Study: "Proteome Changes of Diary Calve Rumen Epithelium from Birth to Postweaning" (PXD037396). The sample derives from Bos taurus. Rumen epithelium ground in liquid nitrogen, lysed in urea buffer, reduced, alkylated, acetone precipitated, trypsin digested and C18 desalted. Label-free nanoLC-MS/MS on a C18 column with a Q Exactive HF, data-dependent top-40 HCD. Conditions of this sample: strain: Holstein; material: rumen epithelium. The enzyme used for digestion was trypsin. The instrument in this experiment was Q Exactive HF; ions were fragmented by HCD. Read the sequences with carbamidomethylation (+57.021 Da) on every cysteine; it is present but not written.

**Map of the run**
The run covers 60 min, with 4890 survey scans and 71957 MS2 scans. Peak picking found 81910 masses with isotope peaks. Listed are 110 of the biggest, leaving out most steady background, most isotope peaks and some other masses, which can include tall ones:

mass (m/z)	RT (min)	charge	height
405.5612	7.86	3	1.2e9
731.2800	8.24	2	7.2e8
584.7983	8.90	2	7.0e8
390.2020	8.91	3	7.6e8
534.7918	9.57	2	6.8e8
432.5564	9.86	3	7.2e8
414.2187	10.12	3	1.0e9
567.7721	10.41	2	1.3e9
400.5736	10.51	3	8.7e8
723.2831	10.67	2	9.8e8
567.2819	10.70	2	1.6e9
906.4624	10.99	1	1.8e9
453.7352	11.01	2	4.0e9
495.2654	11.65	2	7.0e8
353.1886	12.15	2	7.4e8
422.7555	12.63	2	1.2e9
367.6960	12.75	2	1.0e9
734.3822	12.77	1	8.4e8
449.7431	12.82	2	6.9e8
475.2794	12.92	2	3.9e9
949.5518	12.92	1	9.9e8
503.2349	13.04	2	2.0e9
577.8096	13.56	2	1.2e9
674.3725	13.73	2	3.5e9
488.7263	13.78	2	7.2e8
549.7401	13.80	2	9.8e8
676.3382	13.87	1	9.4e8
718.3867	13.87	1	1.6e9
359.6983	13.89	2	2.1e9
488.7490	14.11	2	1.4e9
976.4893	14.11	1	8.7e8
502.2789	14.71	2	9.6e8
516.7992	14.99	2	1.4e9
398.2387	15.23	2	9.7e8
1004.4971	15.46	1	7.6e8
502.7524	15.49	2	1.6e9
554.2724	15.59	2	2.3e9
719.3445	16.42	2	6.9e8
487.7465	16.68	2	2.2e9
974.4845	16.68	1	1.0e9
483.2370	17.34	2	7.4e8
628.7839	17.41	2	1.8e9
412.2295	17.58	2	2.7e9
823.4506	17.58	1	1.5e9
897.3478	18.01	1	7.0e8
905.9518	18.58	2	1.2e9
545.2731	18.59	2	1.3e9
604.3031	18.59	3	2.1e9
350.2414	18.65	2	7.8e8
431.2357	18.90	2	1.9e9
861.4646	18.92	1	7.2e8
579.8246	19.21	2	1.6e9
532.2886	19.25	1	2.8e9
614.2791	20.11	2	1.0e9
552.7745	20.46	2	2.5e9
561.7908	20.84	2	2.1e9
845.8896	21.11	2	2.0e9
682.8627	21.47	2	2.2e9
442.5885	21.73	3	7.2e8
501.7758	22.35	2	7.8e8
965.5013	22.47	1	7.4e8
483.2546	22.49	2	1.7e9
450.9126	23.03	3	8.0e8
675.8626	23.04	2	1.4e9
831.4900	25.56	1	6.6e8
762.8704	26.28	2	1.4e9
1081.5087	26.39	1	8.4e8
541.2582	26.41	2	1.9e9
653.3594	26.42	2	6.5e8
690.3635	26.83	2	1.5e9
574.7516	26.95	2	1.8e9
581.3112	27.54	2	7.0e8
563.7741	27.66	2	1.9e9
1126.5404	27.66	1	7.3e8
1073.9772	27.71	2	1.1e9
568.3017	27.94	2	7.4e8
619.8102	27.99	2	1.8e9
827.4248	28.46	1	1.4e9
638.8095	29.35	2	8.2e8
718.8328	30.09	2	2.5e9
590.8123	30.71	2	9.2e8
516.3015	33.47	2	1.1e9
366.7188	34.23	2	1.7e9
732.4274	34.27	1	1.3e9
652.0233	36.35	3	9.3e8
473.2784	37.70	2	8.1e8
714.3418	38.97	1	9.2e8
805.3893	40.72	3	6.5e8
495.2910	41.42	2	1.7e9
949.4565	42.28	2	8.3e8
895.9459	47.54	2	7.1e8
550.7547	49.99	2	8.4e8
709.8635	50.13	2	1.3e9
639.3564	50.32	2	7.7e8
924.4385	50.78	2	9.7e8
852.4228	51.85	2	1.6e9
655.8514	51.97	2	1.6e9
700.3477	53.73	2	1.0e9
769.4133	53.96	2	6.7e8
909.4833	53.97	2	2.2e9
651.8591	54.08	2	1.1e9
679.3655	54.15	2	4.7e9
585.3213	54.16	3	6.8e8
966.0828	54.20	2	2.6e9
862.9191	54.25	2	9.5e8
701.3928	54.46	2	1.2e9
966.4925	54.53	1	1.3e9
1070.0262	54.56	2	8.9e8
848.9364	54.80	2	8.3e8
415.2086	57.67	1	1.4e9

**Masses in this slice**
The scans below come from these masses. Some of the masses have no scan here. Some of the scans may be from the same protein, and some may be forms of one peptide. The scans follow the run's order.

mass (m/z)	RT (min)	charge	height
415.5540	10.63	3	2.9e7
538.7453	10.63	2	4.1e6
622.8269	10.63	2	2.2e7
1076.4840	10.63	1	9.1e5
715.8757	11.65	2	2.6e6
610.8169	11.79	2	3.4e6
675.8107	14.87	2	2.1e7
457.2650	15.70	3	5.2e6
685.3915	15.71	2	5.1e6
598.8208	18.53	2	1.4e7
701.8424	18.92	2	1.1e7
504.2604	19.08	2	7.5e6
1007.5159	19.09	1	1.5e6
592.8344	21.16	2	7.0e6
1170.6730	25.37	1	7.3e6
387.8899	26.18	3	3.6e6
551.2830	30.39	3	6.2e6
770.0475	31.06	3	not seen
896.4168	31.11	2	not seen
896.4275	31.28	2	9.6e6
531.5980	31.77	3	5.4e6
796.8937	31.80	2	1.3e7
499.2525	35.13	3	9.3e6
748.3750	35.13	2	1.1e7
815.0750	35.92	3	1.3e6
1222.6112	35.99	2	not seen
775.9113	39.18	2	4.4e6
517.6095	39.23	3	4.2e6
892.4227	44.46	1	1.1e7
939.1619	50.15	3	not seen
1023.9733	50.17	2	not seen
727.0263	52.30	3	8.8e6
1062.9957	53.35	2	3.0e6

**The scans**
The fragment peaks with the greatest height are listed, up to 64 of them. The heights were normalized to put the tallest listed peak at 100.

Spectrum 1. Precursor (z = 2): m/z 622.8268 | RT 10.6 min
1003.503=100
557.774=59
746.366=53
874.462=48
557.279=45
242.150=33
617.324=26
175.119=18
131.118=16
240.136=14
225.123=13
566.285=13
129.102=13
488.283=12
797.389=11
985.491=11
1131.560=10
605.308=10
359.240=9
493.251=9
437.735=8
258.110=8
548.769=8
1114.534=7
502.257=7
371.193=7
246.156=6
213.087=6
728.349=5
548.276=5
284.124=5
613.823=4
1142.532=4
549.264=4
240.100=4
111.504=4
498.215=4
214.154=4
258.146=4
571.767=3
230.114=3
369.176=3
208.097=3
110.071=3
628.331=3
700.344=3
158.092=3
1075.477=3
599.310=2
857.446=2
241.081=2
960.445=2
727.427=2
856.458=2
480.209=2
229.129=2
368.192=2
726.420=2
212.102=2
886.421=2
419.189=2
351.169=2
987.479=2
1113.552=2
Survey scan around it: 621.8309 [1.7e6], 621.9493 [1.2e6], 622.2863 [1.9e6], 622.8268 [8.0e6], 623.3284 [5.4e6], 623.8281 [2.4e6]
Possible sequences:
1. IQEKEEELAR (confidence 99%)
Protein: Periplakin (PPL, F1N2K8)
Fragment assignments: 175.119 [y1]; 246.156 [y2]; 359.240 [y3]; 488.283 [y4]; 617.324 [y5]; 746.366 [y6]; 874.462 [y7]; 437.735 [y7++]; 1003.503 [y8]; 502.257 [y8++]; 1131.560 [y9]; 566.285 [y9++]; 242.150 [b2]; 371.193 [b3]; 628.331 [b5]; 886.421 [b7]; 158.092 [y1-NH3]; 229.129 [y2-NH3]; 599.310 [y5-H2O]; 856.458 [y7-H2O]; 985.491 [y8-H2O]; 493.251 [y8-H2O++]; 1113.552 [y9-H2O]; 1114.534 [y9-NH3]; 557.279 [y9-H2O++]; 557.774 [y9-NH3++]; 225.123 [b2-NH3]; 214.154 [a2]; 613.823 [precursor-H2O++]; 230.114 [internal QE-CO]; 240.100 [internal QE-H2O]; 240.136 [internal EK-H2O]; 258.110 [internal QE]; 258.146 [internal EK]

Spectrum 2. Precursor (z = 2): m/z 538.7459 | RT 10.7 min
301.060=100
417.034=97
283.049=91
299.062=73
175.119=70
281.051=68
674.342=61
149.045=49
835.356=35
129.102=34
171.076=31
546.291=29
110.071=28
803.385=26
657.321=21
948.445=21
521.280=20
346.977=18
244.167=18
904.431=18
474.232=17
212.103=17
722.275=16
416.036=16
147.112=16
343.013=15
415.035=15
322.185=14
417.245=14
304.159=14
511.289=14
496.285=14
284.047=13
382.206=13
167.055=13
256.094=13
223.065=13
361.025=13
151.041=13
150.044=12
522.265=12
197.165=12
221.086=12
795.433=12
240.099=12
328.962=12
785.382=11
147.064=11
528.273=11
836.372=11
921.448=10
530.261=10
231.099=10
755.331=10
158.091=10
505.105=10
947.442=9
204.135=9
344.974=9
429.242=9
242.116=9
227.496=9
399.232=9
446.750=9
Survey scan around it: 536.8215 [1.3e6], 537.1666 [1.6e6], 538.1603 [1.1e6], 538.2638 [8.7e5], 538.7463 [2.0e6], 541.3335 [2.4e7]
Possible sequences:
1. GDTEQEIER (confidence 99%)
Protein: Periplakin (PPL, F1N2K8)
Fragment assignments: 175.119 [y1]; 304.159 [y2]; 417.245 [y3]; 546.291 [y4]; 674.342 [y5]; 803.385 [y6]; 904.431 [y7]; 158.091 [y1-NH3]; 399.232 [y3-H2O]; 528.273 [y4-H2O]; 657.321 [y5-NH3]; 785.382 [y6-H2O]; 256.094 [b3-H2O]

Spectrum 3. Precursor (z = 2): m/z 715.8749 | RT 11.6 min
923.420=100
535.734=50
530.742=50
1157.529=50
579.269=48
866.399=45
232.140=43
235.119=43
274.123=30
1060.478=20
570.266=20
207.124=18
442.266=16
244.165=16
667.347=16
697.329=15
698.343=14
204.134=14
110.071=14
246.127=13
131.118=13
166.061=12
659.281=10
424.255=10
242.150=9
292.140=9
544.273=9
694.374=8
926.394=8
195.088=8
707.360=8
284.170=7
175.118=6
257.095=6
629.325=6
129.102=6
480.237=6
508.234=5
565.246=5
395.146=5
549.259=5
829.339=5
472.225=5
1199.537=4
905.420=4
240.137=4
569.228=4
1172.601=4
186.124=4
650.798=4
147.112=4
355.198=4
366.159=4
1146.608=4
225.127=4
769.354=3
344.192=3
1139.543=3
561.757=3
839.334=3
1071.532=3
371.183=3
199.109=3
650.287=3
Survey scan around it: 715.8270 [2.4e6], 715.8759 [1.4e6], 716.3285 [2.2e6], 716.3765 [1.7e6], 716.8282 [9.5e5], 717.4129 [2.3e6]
Possible sequences: no confident match

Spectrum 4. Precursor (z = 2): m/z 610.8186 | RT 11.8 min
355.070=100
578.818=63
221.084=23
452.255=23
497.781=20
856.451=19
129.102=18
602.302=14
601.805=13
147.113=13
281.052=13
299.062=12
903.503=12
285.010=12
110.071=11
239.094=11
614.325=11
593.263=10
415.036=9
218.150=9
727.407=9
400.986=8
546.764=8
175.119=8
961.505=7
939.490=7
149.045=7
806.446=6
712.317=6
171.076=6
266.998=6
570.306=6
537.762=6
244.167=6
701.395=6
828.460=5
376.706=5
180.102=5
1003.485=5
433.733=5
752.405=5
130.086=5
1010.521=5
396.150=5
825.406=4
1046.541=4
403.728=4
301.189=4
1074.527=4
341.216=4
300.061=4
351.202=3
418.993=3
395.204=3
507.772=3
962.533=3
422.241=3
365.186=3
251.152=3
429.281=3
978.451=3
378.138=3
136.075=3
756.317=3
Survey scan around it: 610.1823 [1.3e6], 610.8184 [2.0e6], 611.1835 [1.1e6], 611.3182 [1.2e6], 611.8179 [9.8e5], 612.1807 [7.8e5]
Possible sequences:
1. RLQSEIEM(+15.99)AK (confidence 99%)
Protein: Periplakin (PPL, F1N2K8)
Fragment assignments: 147.113 [y1]; 218.150 [y2]; 365.186 [y3]; 614.325 [b5]; 727.407 [b6]; 856.451 [b7]; 1003.485 [b8]; 1074.527 [b9]; 537.762 [b9++]; 129.102 [y1-H2O]; 130.086 [y1-NH3]; 301.189 [y3-CH4SO]; 939.490 [b8-CH4SO]; 1010.521 [b9-CH4SO]; 828.460 [a7]; 578.818 [precursor-CH4SO++]; 602.302 [precursor-NH3++]

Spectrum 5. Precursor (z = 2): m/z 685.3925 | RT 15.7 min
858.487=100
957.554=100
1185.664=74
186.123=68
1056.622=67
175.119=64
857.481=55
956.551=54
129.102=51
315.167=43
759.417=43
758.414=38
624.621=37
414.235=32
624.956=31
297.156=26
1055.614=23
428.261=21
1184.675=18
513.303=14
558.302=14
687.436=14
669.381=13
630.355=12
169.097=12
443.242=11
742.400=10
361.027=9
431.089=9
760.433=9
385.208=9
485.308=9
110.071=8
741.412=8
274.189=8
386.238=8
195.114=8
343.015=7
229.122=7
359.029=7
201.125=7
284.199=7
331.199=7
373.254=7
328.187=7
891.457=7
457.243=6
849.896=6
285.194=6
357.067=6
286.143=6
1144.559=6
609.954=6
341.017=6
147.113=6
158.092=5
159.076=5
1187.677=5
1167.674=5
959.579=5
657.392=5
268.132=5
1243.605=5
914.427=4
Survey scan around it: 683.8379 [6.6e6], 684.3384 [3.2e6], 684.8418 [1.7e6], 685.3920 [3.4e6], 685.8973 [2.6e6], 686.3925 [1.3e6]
Possible sequences:
1. GKEVVVQQEVVR (confidence 99%)
Protein: Periplakin (PPL, F1N2K8)
Fragment assignments: 175.119 [y1]; 274.189 [y2]; 373.254 [y3]; 630.355 [y5]; 758.414 [y6]; 857.481 [y7]; 956.551 [y8]; 1055.614 [y9]; 1184.675 [y10]; 186.123 [b2]; 315.167 [b3]; 414.235 [b4]; 513.303 [b5]; 158.092 [y1-NH3]; 169.097 [b2-NH3]; 297.156 [b3-H2O]; 386.238 [a4]; 485.308 [a5]; 328.187 [internal EVV]

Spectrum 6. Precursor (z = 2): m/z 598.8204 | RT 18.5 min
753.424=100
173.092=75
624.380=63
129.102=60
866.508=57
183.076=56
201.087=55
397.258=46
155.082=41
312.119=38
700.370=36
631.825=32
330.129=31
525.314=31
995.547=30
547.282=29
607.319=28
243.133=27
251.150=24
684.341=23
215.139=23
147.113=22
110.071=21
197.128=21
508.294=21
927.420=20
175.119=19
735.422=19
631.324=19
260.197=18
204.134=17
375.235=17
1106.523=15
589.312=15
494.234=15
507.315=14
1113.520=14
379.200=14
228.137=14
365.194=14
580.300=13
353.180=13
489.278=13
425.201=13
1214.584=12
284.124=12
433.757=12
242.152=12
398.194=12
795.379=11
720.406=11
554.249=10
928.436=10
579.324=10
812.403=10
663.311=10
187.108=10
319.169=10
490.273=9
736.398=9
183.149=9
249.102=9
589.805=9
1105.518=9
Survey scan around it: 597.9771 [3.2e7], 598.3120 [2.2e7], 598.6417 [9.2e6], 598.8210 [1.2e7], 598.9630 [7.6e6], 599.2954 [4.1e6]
Possible sequences:
1. EAELEVQHLK selected as M+1 (confidence 99%)
Protein: Periplakin (PPL, F1N2K8)
Fragment assignments: 147.113 [y1]; 260.197 [y2]; 397.258 [y3]; 525.314 [y4]; 624.380 [y5]; 753.424 [y6]; 866.508 [y7]; 433.757 [y7++]; 995.547 [y8]; 201.087 [b2]; 330.129 [b3]; 129.102 [y1-H2O]; 508.294 [y4-NH3]; 735.422 [y6-H2O]; 736.398 [y6-NH3]; 489.278 [y8-H2O++]; 183.076 [b2-H2O]; 312.119 [b3-H2O]; 425.201 [b4-H2O]; 554.249 [b5-H2O]; 173.092 [a2]; 589.312 [precursor-H2O++]; 589.805 [precursor-NH3++]; 215.139 [internal EL-CO]; 243.133 [internal EL]; 251.150 [internal HL]; 365.194 [internal VQH]; 494.234 [internal EVQH]; 110.071 [immonium H]

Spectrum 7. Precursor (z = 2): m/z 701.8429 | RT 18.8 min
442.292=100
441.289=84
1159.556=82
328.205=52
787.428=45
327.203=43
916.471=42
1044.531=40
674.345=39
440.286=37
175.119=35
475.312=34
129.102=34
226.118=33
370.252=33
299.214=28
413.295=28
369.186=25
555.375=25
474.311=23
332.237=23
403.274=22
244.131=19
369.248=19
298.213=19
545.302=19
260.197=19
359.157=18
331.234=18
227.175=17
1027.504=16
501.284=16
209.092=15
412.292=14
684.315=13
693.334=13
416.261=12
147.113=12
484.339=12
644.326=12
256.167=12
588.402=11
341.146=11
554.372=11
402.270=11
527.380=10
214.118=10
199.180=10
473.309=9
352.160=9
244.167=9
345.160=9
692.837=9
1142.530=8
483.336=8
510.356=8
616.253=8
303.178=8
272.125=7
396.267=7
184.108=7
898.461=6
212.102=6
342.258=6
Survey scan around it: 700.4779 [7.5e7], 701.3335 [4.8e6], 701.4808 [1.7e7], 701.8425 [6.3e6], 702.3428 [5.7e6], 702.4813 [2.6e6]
Possible sequences:
1. DKDQEIEELQR (confidence 99%)
Protein: Periplakin (PPL, F1N2K8)
Fragment assignments: 175.119 [y1]; 303.178 [y2]; 416.261 [y3]; 545.302 [y4]; 674.345 [y5]; 787.428 [y6]; 916.471 [y7]; 1044.531 [y8]; 1159.556 [y9]; 644.326 [y10++]; 244.131 [b2]; 359.157 [b3]; 616.253 [b5]; 898.461 [y7-H2O]; 1027.504 [y8-NH3]; 1142.530 [y9-NH3]; 226.118 [b2-H2O]; 341.146 [b3-H2O]; 692.837 [precursor-H2O++]; 693.334 [precursor-NH3++]

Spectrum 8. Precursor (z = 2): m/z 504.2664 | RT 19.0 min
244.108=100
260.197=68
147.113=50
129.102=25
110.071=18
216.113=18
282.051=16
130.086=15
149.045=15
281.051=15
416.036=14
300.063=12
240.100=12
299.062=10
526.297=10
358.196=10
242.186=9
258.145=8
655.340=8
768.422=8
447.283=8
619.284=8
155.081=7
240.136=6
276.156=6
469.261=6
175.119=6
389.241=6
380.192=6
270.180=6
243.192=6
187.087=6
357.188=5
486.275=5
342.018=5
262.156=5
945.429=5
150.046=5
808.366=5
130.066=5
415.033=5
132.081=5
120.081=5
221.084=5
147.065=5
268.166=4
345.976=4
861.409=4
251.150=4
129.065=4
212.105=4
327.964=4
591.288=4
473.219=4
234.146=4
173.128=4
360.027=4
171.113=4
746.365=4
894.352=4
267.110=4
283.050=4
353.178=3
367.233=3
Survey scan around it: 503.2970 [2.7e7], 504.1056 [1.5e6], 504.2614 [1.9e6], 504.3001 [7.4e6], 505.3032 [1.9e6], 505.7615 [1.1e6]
Possible sequences:
1. (-17.03)-QQLEHLEK (confidence 90%)
Protein: Periplakin (PPL, F1N2K8)
Fragment assignments: 147.113 [y1]; 276.156 [y2]; 389.241 [y3]; 526.297 [y4]; 655.340 [y5]; 768.422 [y6]; 240.100 [b2]; 353.178 [b3]; 619.284 [b5]; 861.409 [b7]; 129.102 [y1-H2O]; 130.086 [y1-NH3]; 258.145 [y2-H2O]; 212.105 [a2]; 591.288 [a5]; 380.192 [internal LEH]; 110.071 [immonium H]

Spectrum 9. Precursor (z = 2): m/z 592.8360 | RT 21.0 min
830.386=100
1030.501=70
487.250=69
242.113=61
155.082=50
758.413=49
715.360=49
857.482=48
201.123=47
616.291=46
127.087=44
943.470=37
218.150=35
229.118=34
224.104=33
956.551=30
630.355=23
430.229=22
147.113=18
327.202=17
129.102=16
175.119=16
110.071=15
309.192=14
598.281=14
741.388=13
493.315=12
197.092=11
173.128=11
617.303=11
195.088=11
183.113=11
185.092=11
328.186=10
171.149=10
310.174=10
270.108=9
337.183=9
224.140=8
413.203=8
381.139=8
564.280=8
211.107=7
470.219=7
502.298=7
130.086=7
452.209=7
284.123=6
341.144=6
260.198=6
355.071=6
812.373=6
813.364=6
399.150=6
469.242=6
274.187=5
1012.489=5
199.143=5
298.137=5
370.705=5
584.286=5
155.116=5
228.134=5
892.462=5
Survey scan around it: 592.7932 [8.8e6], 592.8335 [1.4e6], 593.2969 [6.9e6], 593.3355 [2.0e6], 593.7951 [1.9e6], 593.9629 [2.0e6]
Compared with scan 5, the neutral mass is about 185.11 Da lighter. Shared peaks include scan 5's y1, y2, y5, y6, y7 and y8. Moved by the same mass: scan 5's b4 to 229.118 (b2 here), b5 to 328.186 (b3 here).
Possible sequences:
1. EVVVQQEVVR (confidence 99%)
Protein: Periplakin (PPL, F1N2K8)
Fragment assignments: 175.119 [y1]; 274.187 [y2]; 502.298 [y4]; 630.355 [y5]; 758.413 [y6]; 857.482 [y7]; 956.551 [y8]; 229.118 [b2]; 328.186 [b3]; 741.388 [y6-NH3]; 370.705 [y6-H2O++]; 211.107 [b2-H2O]; 310.174 [b3-H2O]; 201.123 [a2]; 327.202 [internal VVQ]
Another precursor seems to contribute: GPSLDVEGPDAK, 2+, precursor 592.79. Ions: 147.113 [y1]; 155.082 [b2]; 218.150 [y2]; 242.113 [b3]; 430.229 [y4]; 487.250 [y5]; 616.291 [y6]; 715.360 [y7]; 830.386 [y8]; 943.470 [y9]; 1030.501 [y10]

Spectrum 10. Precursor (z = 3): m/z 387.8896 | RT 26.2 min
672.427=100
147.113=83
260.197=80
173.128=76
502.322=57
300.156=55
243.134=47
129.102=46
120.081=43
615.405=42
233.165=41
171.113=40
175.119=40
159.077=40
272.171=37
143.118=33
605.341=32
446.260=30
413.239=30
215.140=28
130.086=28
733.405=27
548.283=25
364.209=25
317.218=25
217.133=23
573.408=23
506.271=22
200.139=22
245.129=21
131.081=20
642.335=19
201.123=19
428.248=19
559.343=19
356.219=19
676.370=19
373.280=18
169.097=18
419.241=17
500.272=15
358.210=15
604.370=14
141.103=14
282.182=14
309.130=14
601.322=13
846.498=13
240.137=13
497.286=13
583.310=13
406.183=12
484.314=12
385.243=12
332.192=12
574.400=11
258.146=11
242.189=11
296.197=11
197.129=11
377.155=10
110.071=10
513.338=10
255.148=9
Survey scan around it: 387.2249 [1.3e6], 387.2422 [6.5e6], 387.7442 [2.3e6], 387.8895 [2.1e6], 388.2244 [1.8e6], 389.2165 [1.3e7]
Possible sequences:
1. APFLETDKLK (confidence 99%)
Protein: CD166 antigen (ALCAM, Q9BH13)
Fragment assignments: 147.113 [y1]; 260.197 [y2]; 604.370 [y5]; 733.405 [y6]; 846.498 [y7]; 497.286 [y8++]; 364.209 [y9+++]; 169.097 [b2]; 129.102 [y1-H2O]; 130.086 [y1-NH3]; 242.189 [y2-H2O]; 358.210 [y6-H2O++]; 141.103 [a2]; 120.081 [immonium F]
Another precursor seems to contribute: TGIEIIK, 2+, precursor 387.24. Ions: 159.077 [b2]; 373.280 [y3]; 502.322 [y4]; 615.405 [y5]; 672.427 [y6]

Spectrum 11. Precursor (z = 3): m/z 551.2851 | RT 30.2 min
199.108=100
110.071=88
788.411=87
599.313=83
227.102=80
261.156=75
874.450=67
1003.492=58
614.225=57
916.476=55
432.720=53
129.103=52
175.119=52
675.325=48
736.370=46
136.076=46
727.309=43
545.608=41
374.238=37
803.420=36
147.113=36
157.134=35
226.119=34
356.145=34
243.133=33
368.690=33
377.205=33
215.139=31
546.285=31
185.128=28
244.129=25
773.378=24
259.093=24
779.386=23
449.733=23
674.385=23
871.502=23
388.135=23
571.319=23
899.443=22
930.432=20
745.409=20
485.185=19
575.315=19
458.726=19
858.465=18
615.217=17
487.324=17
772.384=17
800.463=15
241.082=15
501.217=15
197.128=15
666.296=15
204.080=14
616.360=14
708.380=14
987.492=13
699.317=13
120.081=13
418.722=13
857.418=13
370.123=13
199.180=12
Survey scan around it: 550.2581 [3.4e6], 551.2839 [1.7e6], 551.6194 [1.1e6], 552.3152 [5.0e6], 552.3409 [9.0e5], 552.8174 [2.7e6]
Possible sequences:
1. RAELEHQLEELER (confidence 99%)
Protein: Periplakin (PPL, F1N2K8)
Fragment assignments: 175.119 [y1]; 546.285 [y4]; 675.325 [y5]; 788.411 [y6]; 916.476 [y7]; 599.313 [b5]; 736.370 [b6]; 368.690 [b6++]; 432.720 [b7++]; 899.443 [y7-NH3]; 449.733 [y7-H2O++]; 571.319 [a5]; 708.380 [a6]; 545.608 [precursor-NH3+++]; 501.217 [internal EELE]; 110.071 [immonium H]
Another precursor seems to contribute: ALLEVVQSGGK, 2+, precursor 550.82. Ions: 147.113 [y1]; 185.128 [b2]; 261.156 [y3]; 575.315 [y6]; 674.385 [y7]; 803.420 [y8]

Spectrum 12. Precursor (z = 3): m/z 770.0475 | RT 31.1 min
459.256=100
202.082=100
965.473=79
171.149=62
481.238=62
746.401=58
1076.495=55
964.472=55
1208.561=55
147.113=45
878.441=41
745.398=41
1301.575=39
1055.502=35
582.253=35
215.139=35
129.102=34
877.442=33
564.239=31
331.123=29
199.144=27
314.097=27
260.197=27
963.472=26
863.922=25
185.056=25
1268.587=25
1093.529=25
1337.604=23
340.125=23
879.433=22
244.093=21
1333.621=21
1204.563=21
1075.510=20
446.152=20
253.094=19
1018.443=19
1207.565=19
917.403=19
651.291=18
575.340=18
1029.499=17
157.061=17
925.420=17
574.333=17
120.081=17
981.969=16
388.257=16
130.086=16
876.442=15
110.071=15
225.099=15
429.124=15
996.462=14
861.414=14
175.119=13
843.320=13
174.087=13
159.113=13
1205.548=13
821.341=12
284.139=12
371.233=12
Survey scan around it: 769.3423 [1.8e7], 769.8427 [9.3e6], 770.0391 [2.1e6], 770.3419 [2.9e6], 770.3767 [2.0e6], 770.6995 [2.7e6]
Possible sequences:
1. VVFSESVQVEKGDTEQEIER (confidence 90%)
Protein: Periplakin (PPL, F1N2K8)
Fragment assignments: 175.119 [y1]; 1076.495 [y9]; 1204.563 [y10]; 1333.621 [y11]; 981.969 [y17++]; 1055.502 [y18++]; 199.144 [b2]; 876.442 [b8]; 171.149 [a2]; 120.081 [immonium F]
Another precursor seems to contribute: SNEDQSMGNWQIK, 2+, precursor 768.84. Ions: 147.113 [y1]; 202.082 [b2]; 260.197 [y2]; 331.123 [b3]; 388.257 [y3]; 446.152 [b4]; 574.333 [y4]; 745.398 [y6]; 963.472 [y8]

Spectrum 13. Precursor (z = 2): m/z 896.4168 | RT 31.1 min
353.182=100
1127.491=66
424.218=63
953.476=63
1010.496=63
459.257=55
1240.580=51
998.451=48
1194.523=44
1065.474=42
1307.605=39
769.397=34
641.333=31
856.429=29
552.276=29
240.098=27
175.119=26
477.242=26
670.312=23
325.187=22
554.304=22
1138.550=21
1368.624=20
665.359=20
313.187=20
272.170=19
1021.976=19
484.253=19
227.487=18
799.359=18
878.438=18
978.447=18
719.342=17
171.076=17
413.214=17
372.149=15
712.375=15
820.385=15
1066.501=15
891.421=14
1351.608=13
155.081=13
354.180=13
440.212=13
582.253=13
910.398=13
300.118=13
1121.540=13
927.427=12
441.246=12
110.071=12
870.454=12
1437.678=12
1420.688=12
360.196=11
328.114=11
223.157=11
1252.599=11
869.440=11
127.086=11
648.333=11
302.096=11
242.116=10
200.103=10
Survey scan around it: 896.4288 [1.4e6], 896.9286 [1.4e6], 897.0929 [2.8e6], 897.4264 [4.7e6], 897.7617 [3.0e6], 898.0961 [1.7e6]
Possible sequences:
1. (-17.03)-QQLAQLEAQEGEAHEK (confidence 90%)
Protein: Periplakin (PPL, F1N2K8)
Fragment assignments: 413.214 [y3]; 484.253 [y4]; 670.312 [y6]; 799.359 [y7]; 927.427 [y8]; 998.451 [y9]; 1127.491 [y10]; 1240.580 [y11]; 1368.624 [y12]; 240.098 [b2]; 353.182 [b3]; 424.218 [b4]; 552.276 [b5]; 665.359 [b6]; 910.398 [y8-NH3]; 1351.608 [y12-NH3]; 648.333 [b6-NH3]; 325.187 [a3]; 313.187 [internal QLA]; 441.246 [internal QLAQ]; 110.071 [immonium H]

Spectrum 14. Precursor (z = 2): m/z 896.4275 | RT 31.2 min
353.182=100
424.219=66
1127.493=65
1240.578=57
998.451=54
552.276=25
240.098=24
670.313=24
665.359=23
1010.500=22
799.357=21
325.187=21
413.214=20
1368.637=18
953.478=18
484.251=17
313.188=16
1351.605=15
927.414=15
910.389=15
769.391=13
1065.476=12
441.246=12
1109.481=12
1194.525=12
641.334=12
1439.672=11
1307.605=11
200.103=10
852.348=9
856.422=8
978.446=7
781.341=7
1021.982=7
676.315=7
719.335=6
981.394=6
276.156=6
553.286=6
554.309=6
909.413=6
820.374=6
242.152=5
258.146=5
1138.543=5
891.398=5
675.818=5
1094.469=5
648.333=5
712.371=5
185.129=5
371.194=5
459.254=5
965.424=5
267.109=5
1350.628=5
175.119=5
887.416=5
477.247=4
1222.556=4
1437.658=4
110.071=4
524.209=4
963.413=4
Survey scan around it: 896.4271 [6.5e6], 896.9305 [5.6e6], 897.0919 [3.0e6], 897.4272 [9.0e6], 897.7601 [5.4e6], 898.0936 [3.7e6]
The same precursor as scan 13 and at about the same time. Shared peaks include scan 13's y4, y6, y7, y8, y9, y10, y11 and y12.
Possible sequences:
1. (-17.03)-QQLAQLEAQEGEAHEK (confidence 99%)
Protein: Periplakin (PPL, F1N2K8)
Fragment assignments: 276.156 [y2]; 413.214 [y3]; 484.251 [y4]; 670.313 [y6]; 799.357 [y7]; 927.414 [y8]; 998.451 [y9]; 1127.493 [y10]; 1240.578 [y11]; 1368.637 [y12]; 1439.672 [y13]; 240.098 [b2]; 353.182 [b3]; 424.219 [b4]; 552.276 [b5]; 665.359 [b6]; 258.146 [y2-H2O]; 781.341 [y7-H2O]; 909.413 [y8-H2O]; 910.389 [y8-NH3]; 1109.481 [y10-H2O]; 1350.628 [y12-H2O]; 1351.605 [y12-NH3]; 675.818 [y12-H2O++]; 676.315 [y12-NH3++]; 648.333 [b6-NH3]; 325.187 [a3]; 887.416 [precursor-H2O++]; 185.129 [internal LA]; 200.103 [internal AQ]; 242.152 [internal QL]; 267.109 [internal HE]; 313.188 [internal QLA]; 371.194 [internal QLE]; 441.246 [internal QLAQ]; 110.071 [immonium H]

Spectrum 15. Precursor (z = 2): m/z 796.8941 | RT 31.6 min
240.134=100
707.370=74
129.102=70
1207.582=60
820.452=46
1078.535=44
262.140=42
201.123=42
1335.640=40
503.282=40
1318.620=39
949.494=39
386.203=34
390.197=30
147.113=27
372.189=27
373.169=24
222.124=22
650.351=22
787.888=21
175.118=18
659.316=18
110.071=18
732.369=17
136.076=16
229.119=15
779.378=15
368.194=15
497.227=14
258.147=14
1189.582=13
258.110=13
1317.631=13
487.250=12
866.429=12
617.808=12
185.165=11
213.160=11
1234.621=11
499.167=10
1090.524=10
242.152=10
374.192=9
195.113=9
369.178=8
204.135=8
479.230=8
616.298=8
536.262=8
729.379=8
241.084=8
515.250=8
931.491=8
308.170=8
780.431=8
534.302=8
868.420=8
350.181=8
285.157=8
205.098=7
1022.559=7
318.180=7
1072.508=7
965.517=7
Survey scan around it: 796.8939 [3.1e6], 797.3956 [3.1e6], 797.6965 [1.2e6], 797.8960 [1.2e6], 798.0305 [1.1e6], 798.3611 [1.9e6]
Possible sequences:
1. EKQEEELGFLQDK (confidence 99%)
Protein: Periplakin (PPL, F1N2K8)
Fragment assignments: 147.113 [y1]; 262.140 [y2]; 390.197 [y3]; 503.282 [y4]; 650.351 [y5]; 707.370 [y6]; 820.452 [y7]; 949.494 [y8]; 1078.535 [y9]; 1207.582 [y10]; 1335.640 [y11]; 732.369 [y12++]; 258.147 [b2]; 386.203 [b3]; 515.250 [b4]; 129.102 [y1-H2O]; 372.189 [y3-H2O]; 373.169 [y3-NH3]; 931.491 [y8-H2O]; 1189.582 [y10-H2O]; 1317.631 [y11-H2O]; 1318.620 [y11-NH3]; 659.316 [y11-H2O++]; 240.134 [b2-H2O]; 368.194 [b3-H2O]; 369.178 [b3-NH3]; 497.227 [b4-H2O]; 1072.508 [b9-H2O]; 487.250 [a4]; 787.888 [precursor-H2O++]; 205.098 [internal GF]; 258.110 [internal QE]; 318.180 [internal LGF]

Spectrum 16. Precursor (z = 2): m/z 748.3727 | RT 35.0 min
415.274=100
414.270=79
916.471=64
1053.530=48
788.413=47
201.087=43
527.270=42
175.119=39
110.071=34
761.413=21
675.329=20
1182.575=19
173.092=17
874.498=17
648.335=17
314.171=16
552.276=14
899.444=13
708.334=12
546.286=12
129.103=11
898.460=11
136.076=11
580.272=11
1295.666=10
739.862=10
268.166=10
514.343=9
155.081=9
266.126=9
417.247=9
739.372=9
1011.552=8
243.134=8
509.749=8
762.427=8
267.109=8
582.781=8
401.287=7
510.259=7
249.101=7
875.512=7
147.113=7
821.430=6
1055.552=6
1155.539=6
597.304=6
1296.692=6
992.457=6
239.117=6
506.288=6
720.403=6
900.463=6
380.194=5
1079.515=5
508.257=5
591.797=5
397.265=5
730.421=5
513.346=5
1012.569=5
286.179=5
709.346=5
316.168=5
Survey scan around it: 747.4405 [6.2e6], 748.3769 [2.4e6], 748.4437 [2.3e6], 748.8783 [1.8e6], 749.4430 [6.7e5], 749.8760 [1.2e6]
Compared with scan 11, the neutral mass is about 156.10 Da lighter. Shared peaks include that scan's y1, y4, y5, y6 and y7. Moved by the same mass: that scan's b6 to 580.272 (b5 here).
Possible sequences:
1. AELEHQLEELER (confidence 99%)
Protein: Periplakin (PPL, F1N2K8)
Fragment assignments: 175.119 [y1]; 417.247 [y3]; 546.286 [y4]; 675.329 [y5]; 788.413 [y6]; 916.471 [y7]; 1053.530 [y8]; 527.270 [y8++]; 1182.575 [y9]; 591.797 [y9++]; 1295.666 [y10]; 648.335 [y10++]; 201.087 [b2]; 314.171 [b3]; 580.272 [b5]; 708.334 [b6]; 1079.515 [b9]; 898.460 [y7-H2O]; 899.444 [y7-NH3]; 582.781 [y9-H2O++]; 173.092 [a2]; 286.179 [a3]; 552.276 [a5]; 739.372 [precursor-H2O++]; 739.862 [precursor-NH3++]; 243.134 [internal EL]; 266.126 [internal HQ]; 267.109 [internal EH]; 380.194 [internal LEH]; 110.071 [immonium H]

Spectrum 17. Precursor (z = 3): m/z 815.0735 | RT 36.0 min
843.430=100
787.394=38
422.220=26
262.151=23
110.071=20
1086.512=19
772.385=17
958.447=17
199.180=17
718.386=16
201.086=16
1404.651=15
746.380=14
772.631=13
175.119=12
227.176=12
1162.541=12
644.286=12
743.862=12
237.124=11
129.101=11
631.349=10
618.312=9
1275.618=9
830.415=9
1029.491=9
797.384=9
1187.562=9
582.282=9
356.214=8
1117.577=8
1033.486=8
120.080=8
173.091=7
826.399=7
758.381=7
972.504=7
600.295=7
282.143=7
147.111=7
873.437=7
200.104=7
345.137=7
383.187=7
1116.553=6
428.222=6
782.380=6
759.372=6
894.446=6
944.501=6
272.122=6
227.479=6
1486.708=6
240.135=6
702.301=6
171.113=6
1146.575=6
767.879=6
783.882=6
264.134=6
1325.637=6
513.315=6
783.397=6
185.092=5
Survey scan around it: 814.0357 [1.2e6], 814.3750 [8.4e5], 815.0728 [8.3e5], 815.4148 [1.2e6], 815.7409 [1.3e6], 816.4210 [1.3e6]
Possible sequences:
1. AEAQSLRSLPTTTGADPGAQLDSR selected as M+1 (confidence 75%)
2. AEAQ(+0.98)SLRSLPTTTGADPGAQLDSR (confidence 25%)
Either deamidation, or the instrument picked a heavier isotope.
Protein: Periplakin (PPL, F1N2K8)
Fragment assignments for the first candidate: 175.119 [y1]; 262.151 [y2]; 618.312 [y5]; 746.380 [y7]; 958.447 [y9]; 1029.491 [y10]; 1086.512 [y11]; 1187.562 [y12]; 1486.708 [y15]; 743.862 [y15++]; 201.086 [b2]; 272.122 [b3]; 600.295 [b6]; 843.430 [b8]; 422.220 [b8++]; 237.124 [y4-NH3++]; 582.282 [b6-H2O]; 826.399 [b8-NH3]; 173.091 [a2]; 200.104 [internal AQ]; 345.137 [internal TGAD]

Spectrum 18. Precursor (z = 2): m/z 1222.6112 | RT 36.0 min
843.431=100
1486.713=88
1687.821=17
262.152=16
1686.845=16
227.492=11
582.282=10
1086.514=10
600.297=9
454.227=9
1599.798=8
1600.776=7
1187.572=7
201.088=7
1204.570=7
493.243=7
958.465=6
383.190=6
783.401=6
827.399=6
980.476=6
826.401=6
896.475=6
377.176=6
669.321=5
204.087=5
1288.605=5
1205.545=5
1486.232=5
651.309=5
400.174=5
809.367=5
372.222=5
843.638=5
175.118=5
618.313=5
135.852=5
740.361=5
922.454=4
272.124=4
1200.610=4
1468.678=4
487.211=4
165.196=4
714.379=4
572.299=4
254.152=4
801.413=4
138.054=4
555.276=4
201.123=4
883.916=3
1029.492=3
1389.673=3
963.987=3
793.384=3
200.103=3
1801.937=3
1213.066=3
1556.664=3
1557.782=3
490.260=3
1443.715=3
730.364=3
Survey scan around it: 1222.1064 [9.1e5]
Possible sequences:
1. AEAQSLRSLPTTTGADPGAQLDSR selected as M+2 (confidence 90%)
2. AEAQ(+0.98)SLRSLPTTTGADPGAQLDSR selected as M+1 (confidence 10%)
Either deamidation, or the instrument picked a heavier isotope.
Protein: Periplakin (PPL, F1N2K8)
Fragment assignments for the first candidate: 175.118 [y1]; 262.152 [y2]; 377.176 [y3]; 490.260 [y4]; 618.313 [y5]; 958.465 [y9]; 1029.492 [y10]; 1086.514 [y11]; 1187.572 [y12]; 1288.605 [y13]; 1389.673 [y14]; 1486.713 [y15]; 1686.845 [y17]; 201.088 [b2]; 272.124 [b3]; 487.211 [b5]; 600.297 [b6]; 843.431 [b8]; 1599.798 [b16]; 1468.678 [y15-H2O]; 582.282 [b6-H2O]; 826.401 [b8-NH3]; 572.299 [a6]; 200.103 [internal AQ]; 201.123 [internal SL]; 827.399 [b8-NH3 13C]

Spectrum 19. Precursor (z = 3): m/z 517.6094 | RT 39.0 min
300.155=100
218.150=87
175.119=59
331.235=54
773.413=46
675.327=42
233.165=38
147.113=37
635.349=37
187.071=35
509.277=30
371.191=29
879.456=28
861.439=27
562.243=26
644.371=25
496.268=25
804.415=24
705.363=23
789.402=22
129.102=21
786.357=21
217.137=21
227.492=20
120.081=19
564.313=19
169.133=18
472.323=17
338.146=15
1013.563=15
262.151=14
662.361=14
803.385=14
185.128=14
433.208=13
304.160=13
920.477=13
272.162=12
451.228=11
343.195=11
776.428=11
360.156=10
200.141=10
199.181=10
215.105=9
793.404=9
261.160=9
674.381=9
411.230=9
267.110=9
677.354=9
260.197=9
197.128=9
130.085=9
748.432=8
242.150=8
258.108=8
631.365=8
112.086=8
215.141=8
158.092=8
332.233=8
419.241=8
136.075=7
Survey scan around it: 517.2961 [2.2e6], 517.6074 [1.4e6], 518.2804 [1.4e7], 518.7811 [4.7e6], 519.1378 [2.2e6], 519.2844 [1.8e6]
Possible sequences:
1. EHALLALQLEEER (confidence 98%)
Protein: Periplakin (PPL, F1N2K8)
Fragment assignments: 175.119 [y1]; 304.160 [y2]; 433.208 [y3]; 562.243 [y4]; 675.327 [y5]; 803.385 [y6]; 267.110 [b2]; 338.146 [b3]; 451.228 [b4]; 564.313 [b5]; 635.349 [b6]; 748.432 [b7]; 158.092 [y1-NH3]; 786.357 [y6-NH3]; 371.191 [internal QLE]; 112.086 [immonium R-NH3]

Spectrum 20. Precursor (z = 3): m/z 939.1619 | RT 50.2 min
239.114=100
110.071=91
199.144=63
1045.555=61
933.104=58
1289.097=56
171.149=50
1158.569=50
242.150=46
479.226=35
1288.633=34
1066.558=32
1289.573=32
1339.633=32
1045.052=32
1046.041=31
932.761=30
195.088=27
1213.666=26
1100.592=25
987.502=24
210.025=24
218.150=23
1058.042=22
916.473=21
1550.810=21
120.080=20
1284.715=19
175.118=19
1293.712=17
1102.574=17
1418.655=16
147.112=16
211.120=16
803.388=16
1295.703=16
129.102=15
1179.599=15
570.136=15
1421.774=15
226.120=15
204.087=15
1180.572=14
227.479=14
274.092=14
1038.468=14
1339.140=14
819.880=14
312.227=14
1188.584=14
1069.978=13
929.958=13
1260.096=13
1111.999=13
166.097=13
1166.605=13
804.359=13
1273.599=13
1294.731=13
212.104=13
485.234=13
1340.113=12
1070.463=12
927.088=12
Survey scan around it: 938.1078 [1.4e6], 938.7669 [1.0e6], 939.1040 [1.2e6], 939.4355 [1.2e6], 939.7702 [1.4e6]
Possible sequences:
1. VVLQQDPQ(+0.98)QAREHALLALQLEEER selected as M+1 (confidence 45%)
2. VVLQQDPQQ(+0.98)AREHALLALQLEEER selected as M+1 (confidence 40%)
Protein: Periplakin (PPL, F1N2K8)
Fragment assignments for the first candidate: 175.118 [y1]; 803.388 [y6]; 916.473 [y7]; 987.502 [y8]; 1100.592 [y9]; 1213.666 [y10]; 1284.715 [y11]; 1421.774 [y12]; 1550.810 [y13]; 1066.558 [y18++]; 199.144 [b2]; 312.227 [b3]; 1058.042 [y18-NH3++]; 1179.599 [y20-NH3++]; 171.149 [a2]; 485.234 [internal LQQD]; 110.071 [immonium H]

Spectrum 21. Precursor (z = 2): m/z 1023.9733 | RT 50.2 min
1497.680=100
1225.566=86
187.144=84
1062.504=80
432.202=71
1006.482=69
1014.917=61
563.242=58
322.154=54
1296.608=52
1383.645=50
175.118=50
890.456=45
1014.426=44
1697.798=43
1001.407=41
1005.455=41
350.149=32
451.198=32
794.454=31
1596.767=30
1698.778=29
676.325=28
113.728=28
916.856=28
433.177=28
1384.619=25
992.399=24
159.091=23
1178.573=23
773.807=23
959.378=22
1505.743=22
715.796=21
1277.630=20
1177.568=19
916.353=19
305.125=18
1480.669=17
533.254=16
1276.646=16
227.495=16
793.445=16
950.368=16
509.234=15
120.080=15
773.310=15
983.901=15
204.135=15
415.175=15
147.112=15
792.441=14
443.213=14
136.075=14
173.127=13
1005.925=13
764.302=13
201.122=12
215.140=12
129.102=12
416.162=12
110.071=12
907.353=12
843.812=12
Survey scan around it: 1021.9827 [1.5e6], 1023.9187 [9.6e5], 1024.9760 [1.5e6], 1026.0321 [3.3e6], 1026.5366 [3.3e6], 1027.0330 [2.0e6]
Possible sequences:
1. WYTVNSAYGDTIIMPCR (confidence 99%)
Protein: CD166 antigen (ALCAM, Q9BH13)
Fragment assignments: 175.118 [y1]; 432.202 [y3]; 563.242 [y4]; 676.325 [y5]; 890.456 [y7]; 1062.504 [y9]; 1225.566 [y10]; 1296.608 [y11]; 1383.645 [y12]; 1497.680 [y13]; 1697.798 [y15]; 350.149 [b2]; 451.198 [b3]; 415.175 [y3-NH3]; 1480.669 [y13-NH3]; 322.154 [a2]; 173.127 [internal TV-CO]; 187.144 [internal TI-CO]; 201.122 [internal TV]; 215.140 [internal TI]; 136.075 [immonium Y]; 159.091 [immonium W]

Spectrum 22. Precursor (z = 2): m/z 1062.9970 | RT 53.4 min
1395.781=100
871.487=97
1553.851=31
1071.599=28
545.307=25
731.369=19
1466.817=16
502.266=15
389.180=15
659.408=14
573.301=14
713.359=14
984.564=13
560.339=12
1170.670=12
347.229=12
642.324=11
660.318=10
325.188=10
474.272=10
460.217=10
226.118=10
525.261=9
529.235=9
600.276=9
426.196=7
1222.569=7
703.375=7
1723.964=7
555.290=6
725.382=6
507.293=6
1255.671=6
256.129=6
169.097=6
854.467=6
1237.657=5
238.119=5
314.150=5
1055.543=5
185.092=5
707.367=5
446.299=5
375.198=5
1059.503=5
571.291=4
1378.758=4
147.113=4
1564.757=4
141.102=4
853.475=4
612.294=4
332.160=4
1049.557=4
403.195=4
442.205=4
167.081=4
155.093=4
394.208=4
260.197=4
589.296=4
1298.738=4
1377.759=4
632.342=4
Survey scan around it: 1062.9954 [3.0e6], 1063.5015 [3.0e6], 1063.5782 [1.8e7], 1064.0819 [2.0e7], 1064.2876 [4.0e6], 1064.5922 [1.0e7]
Possible sequences:
1. QMDSVTQLYTMTSSLEYK (confidence 60%)
Protein: CD166 antigen (ALCAM, Q9BH13), if the peptide is right
Fragment assignments: 147.113 [y1]; 1059.503 [y9]; 1222.569 [y10]; 1564.757 [y13]
Another precursor seems to contribute: APSFGISAPQVSIPDVNVSLK, 2+, precursor 1063.58. Ions: 169.097 [b2]; 256.129 [b3]; 260.197 [y2]; 347.229 [y3]; 403.195 [b4]; 446.299 [y4]; 460.217 [b5]; 560.339 [y5]; 573.301 [b6]; 659.408 [y6]; 731.369 [b8]; 871.487 [y8]; 1071.599 [y10]; 1170.670 [y11]; 1255.671 [b13]; 1298.738 [y12]; 1395.781 [y13]; 1466.817 [y14]; 1553.851 [y15]; 1723.964 [y17]

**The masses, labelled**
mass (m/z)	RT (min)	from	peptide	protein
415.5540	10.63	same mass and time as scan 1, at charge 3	IQEKEEELAR	PPL
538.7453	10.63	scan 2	GDTEQEIER	PPL
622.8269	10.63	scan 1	IQEKEEELAR	PPL
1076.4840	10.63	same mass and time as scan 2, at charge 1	GDTEQEIER	PPL
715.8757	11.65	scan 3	unlabelled	-
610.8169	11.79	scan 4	RLQSEIEM(+15.99)AK	PPL
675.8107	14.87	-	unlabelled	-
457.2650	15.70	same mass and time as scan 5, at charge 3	GKEVVVQQEVVR	PPL
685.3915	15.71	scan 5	GKEVVVQQEVVR	PPL
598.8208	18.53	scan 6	EAELEVQHLK selected as M+1	PPL
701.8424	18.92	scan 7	DKDQEIEELQR	PPL
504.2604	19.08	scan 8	(-17.03)-QQLEHLEK	PPL
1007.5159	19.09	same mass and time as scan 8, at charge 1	(-17.03)-QQLEHLEK	PPL
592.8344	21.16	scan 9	EVVVQQEVVR	PPL
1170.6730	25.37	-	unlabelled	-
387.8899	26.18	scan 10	APFLETDKLK	ALCAM
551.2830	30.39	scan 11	RAELEHQLEELER	PPL
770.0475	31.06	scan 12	VVFSESVQVEKGDTEQEIER	PPL
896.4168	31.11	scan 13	(-17.03)-QQLAQLEAQEGEAHEK	PPL
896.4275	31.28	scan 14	(-17.03)-QQLAQLEAQEGEAHEK	PPL
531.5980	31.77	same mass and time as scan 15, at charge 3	EKQEEELGFLQDK	PPL
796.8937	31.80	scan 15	EKQEEELGFLQDK	PPL
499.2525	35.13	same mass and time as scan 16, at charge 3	AELEHQLEELER	PPL
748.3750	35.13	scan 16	AELEHQLEELER	PPL
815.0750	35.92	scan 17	AEAQSLRSLPTTTGADPGAQLDSR selected as M+1 (uncertain)	PPL
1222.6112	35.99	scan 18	AEAQSLRSLPTTTGADPGAQLDSR selected as M+2	PPL
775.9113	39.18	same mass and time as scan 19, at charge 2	EHALLALQLEEER	PPL
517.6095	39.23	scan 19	EHALLALQLEEER	PPL
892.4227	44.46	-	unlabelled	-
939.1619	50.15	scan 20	VVLQQDPQ(+0.98)QAREHALLALQLEEER selected as M+1 (uncertain)	PPL
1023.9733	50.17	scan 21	WYTVNSAYGDTIIMPCR	ALCAM
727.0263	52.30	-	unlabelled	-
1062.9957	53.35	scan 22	QMDSVTQLYTMTSSLEYK (uncertain)	ALCAM, if the peptide is right

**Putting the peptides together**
- Scans 1, 2, 4, 5, 6, 7, 8, 9, 11, 12, 13, 14, 15, 16, 17, 18, 19 and 20: 16 peptides of Periplakin (PPL, F1N2K8). These scans cover residues 1197-1209, 1448-1469, 1508-1520, 1527-1552, 1559-1582, 1597-1604, 1611-1630, 1693-1726 and 1743-1753 of its 1871 residues.
- Scans 10 and 21: 2 peptides of CD166 antigen (ALCAM, Q9BH13). These scans cover residues 28-44 and 143-152 of its 583 residues. Scan 22 may belong here too.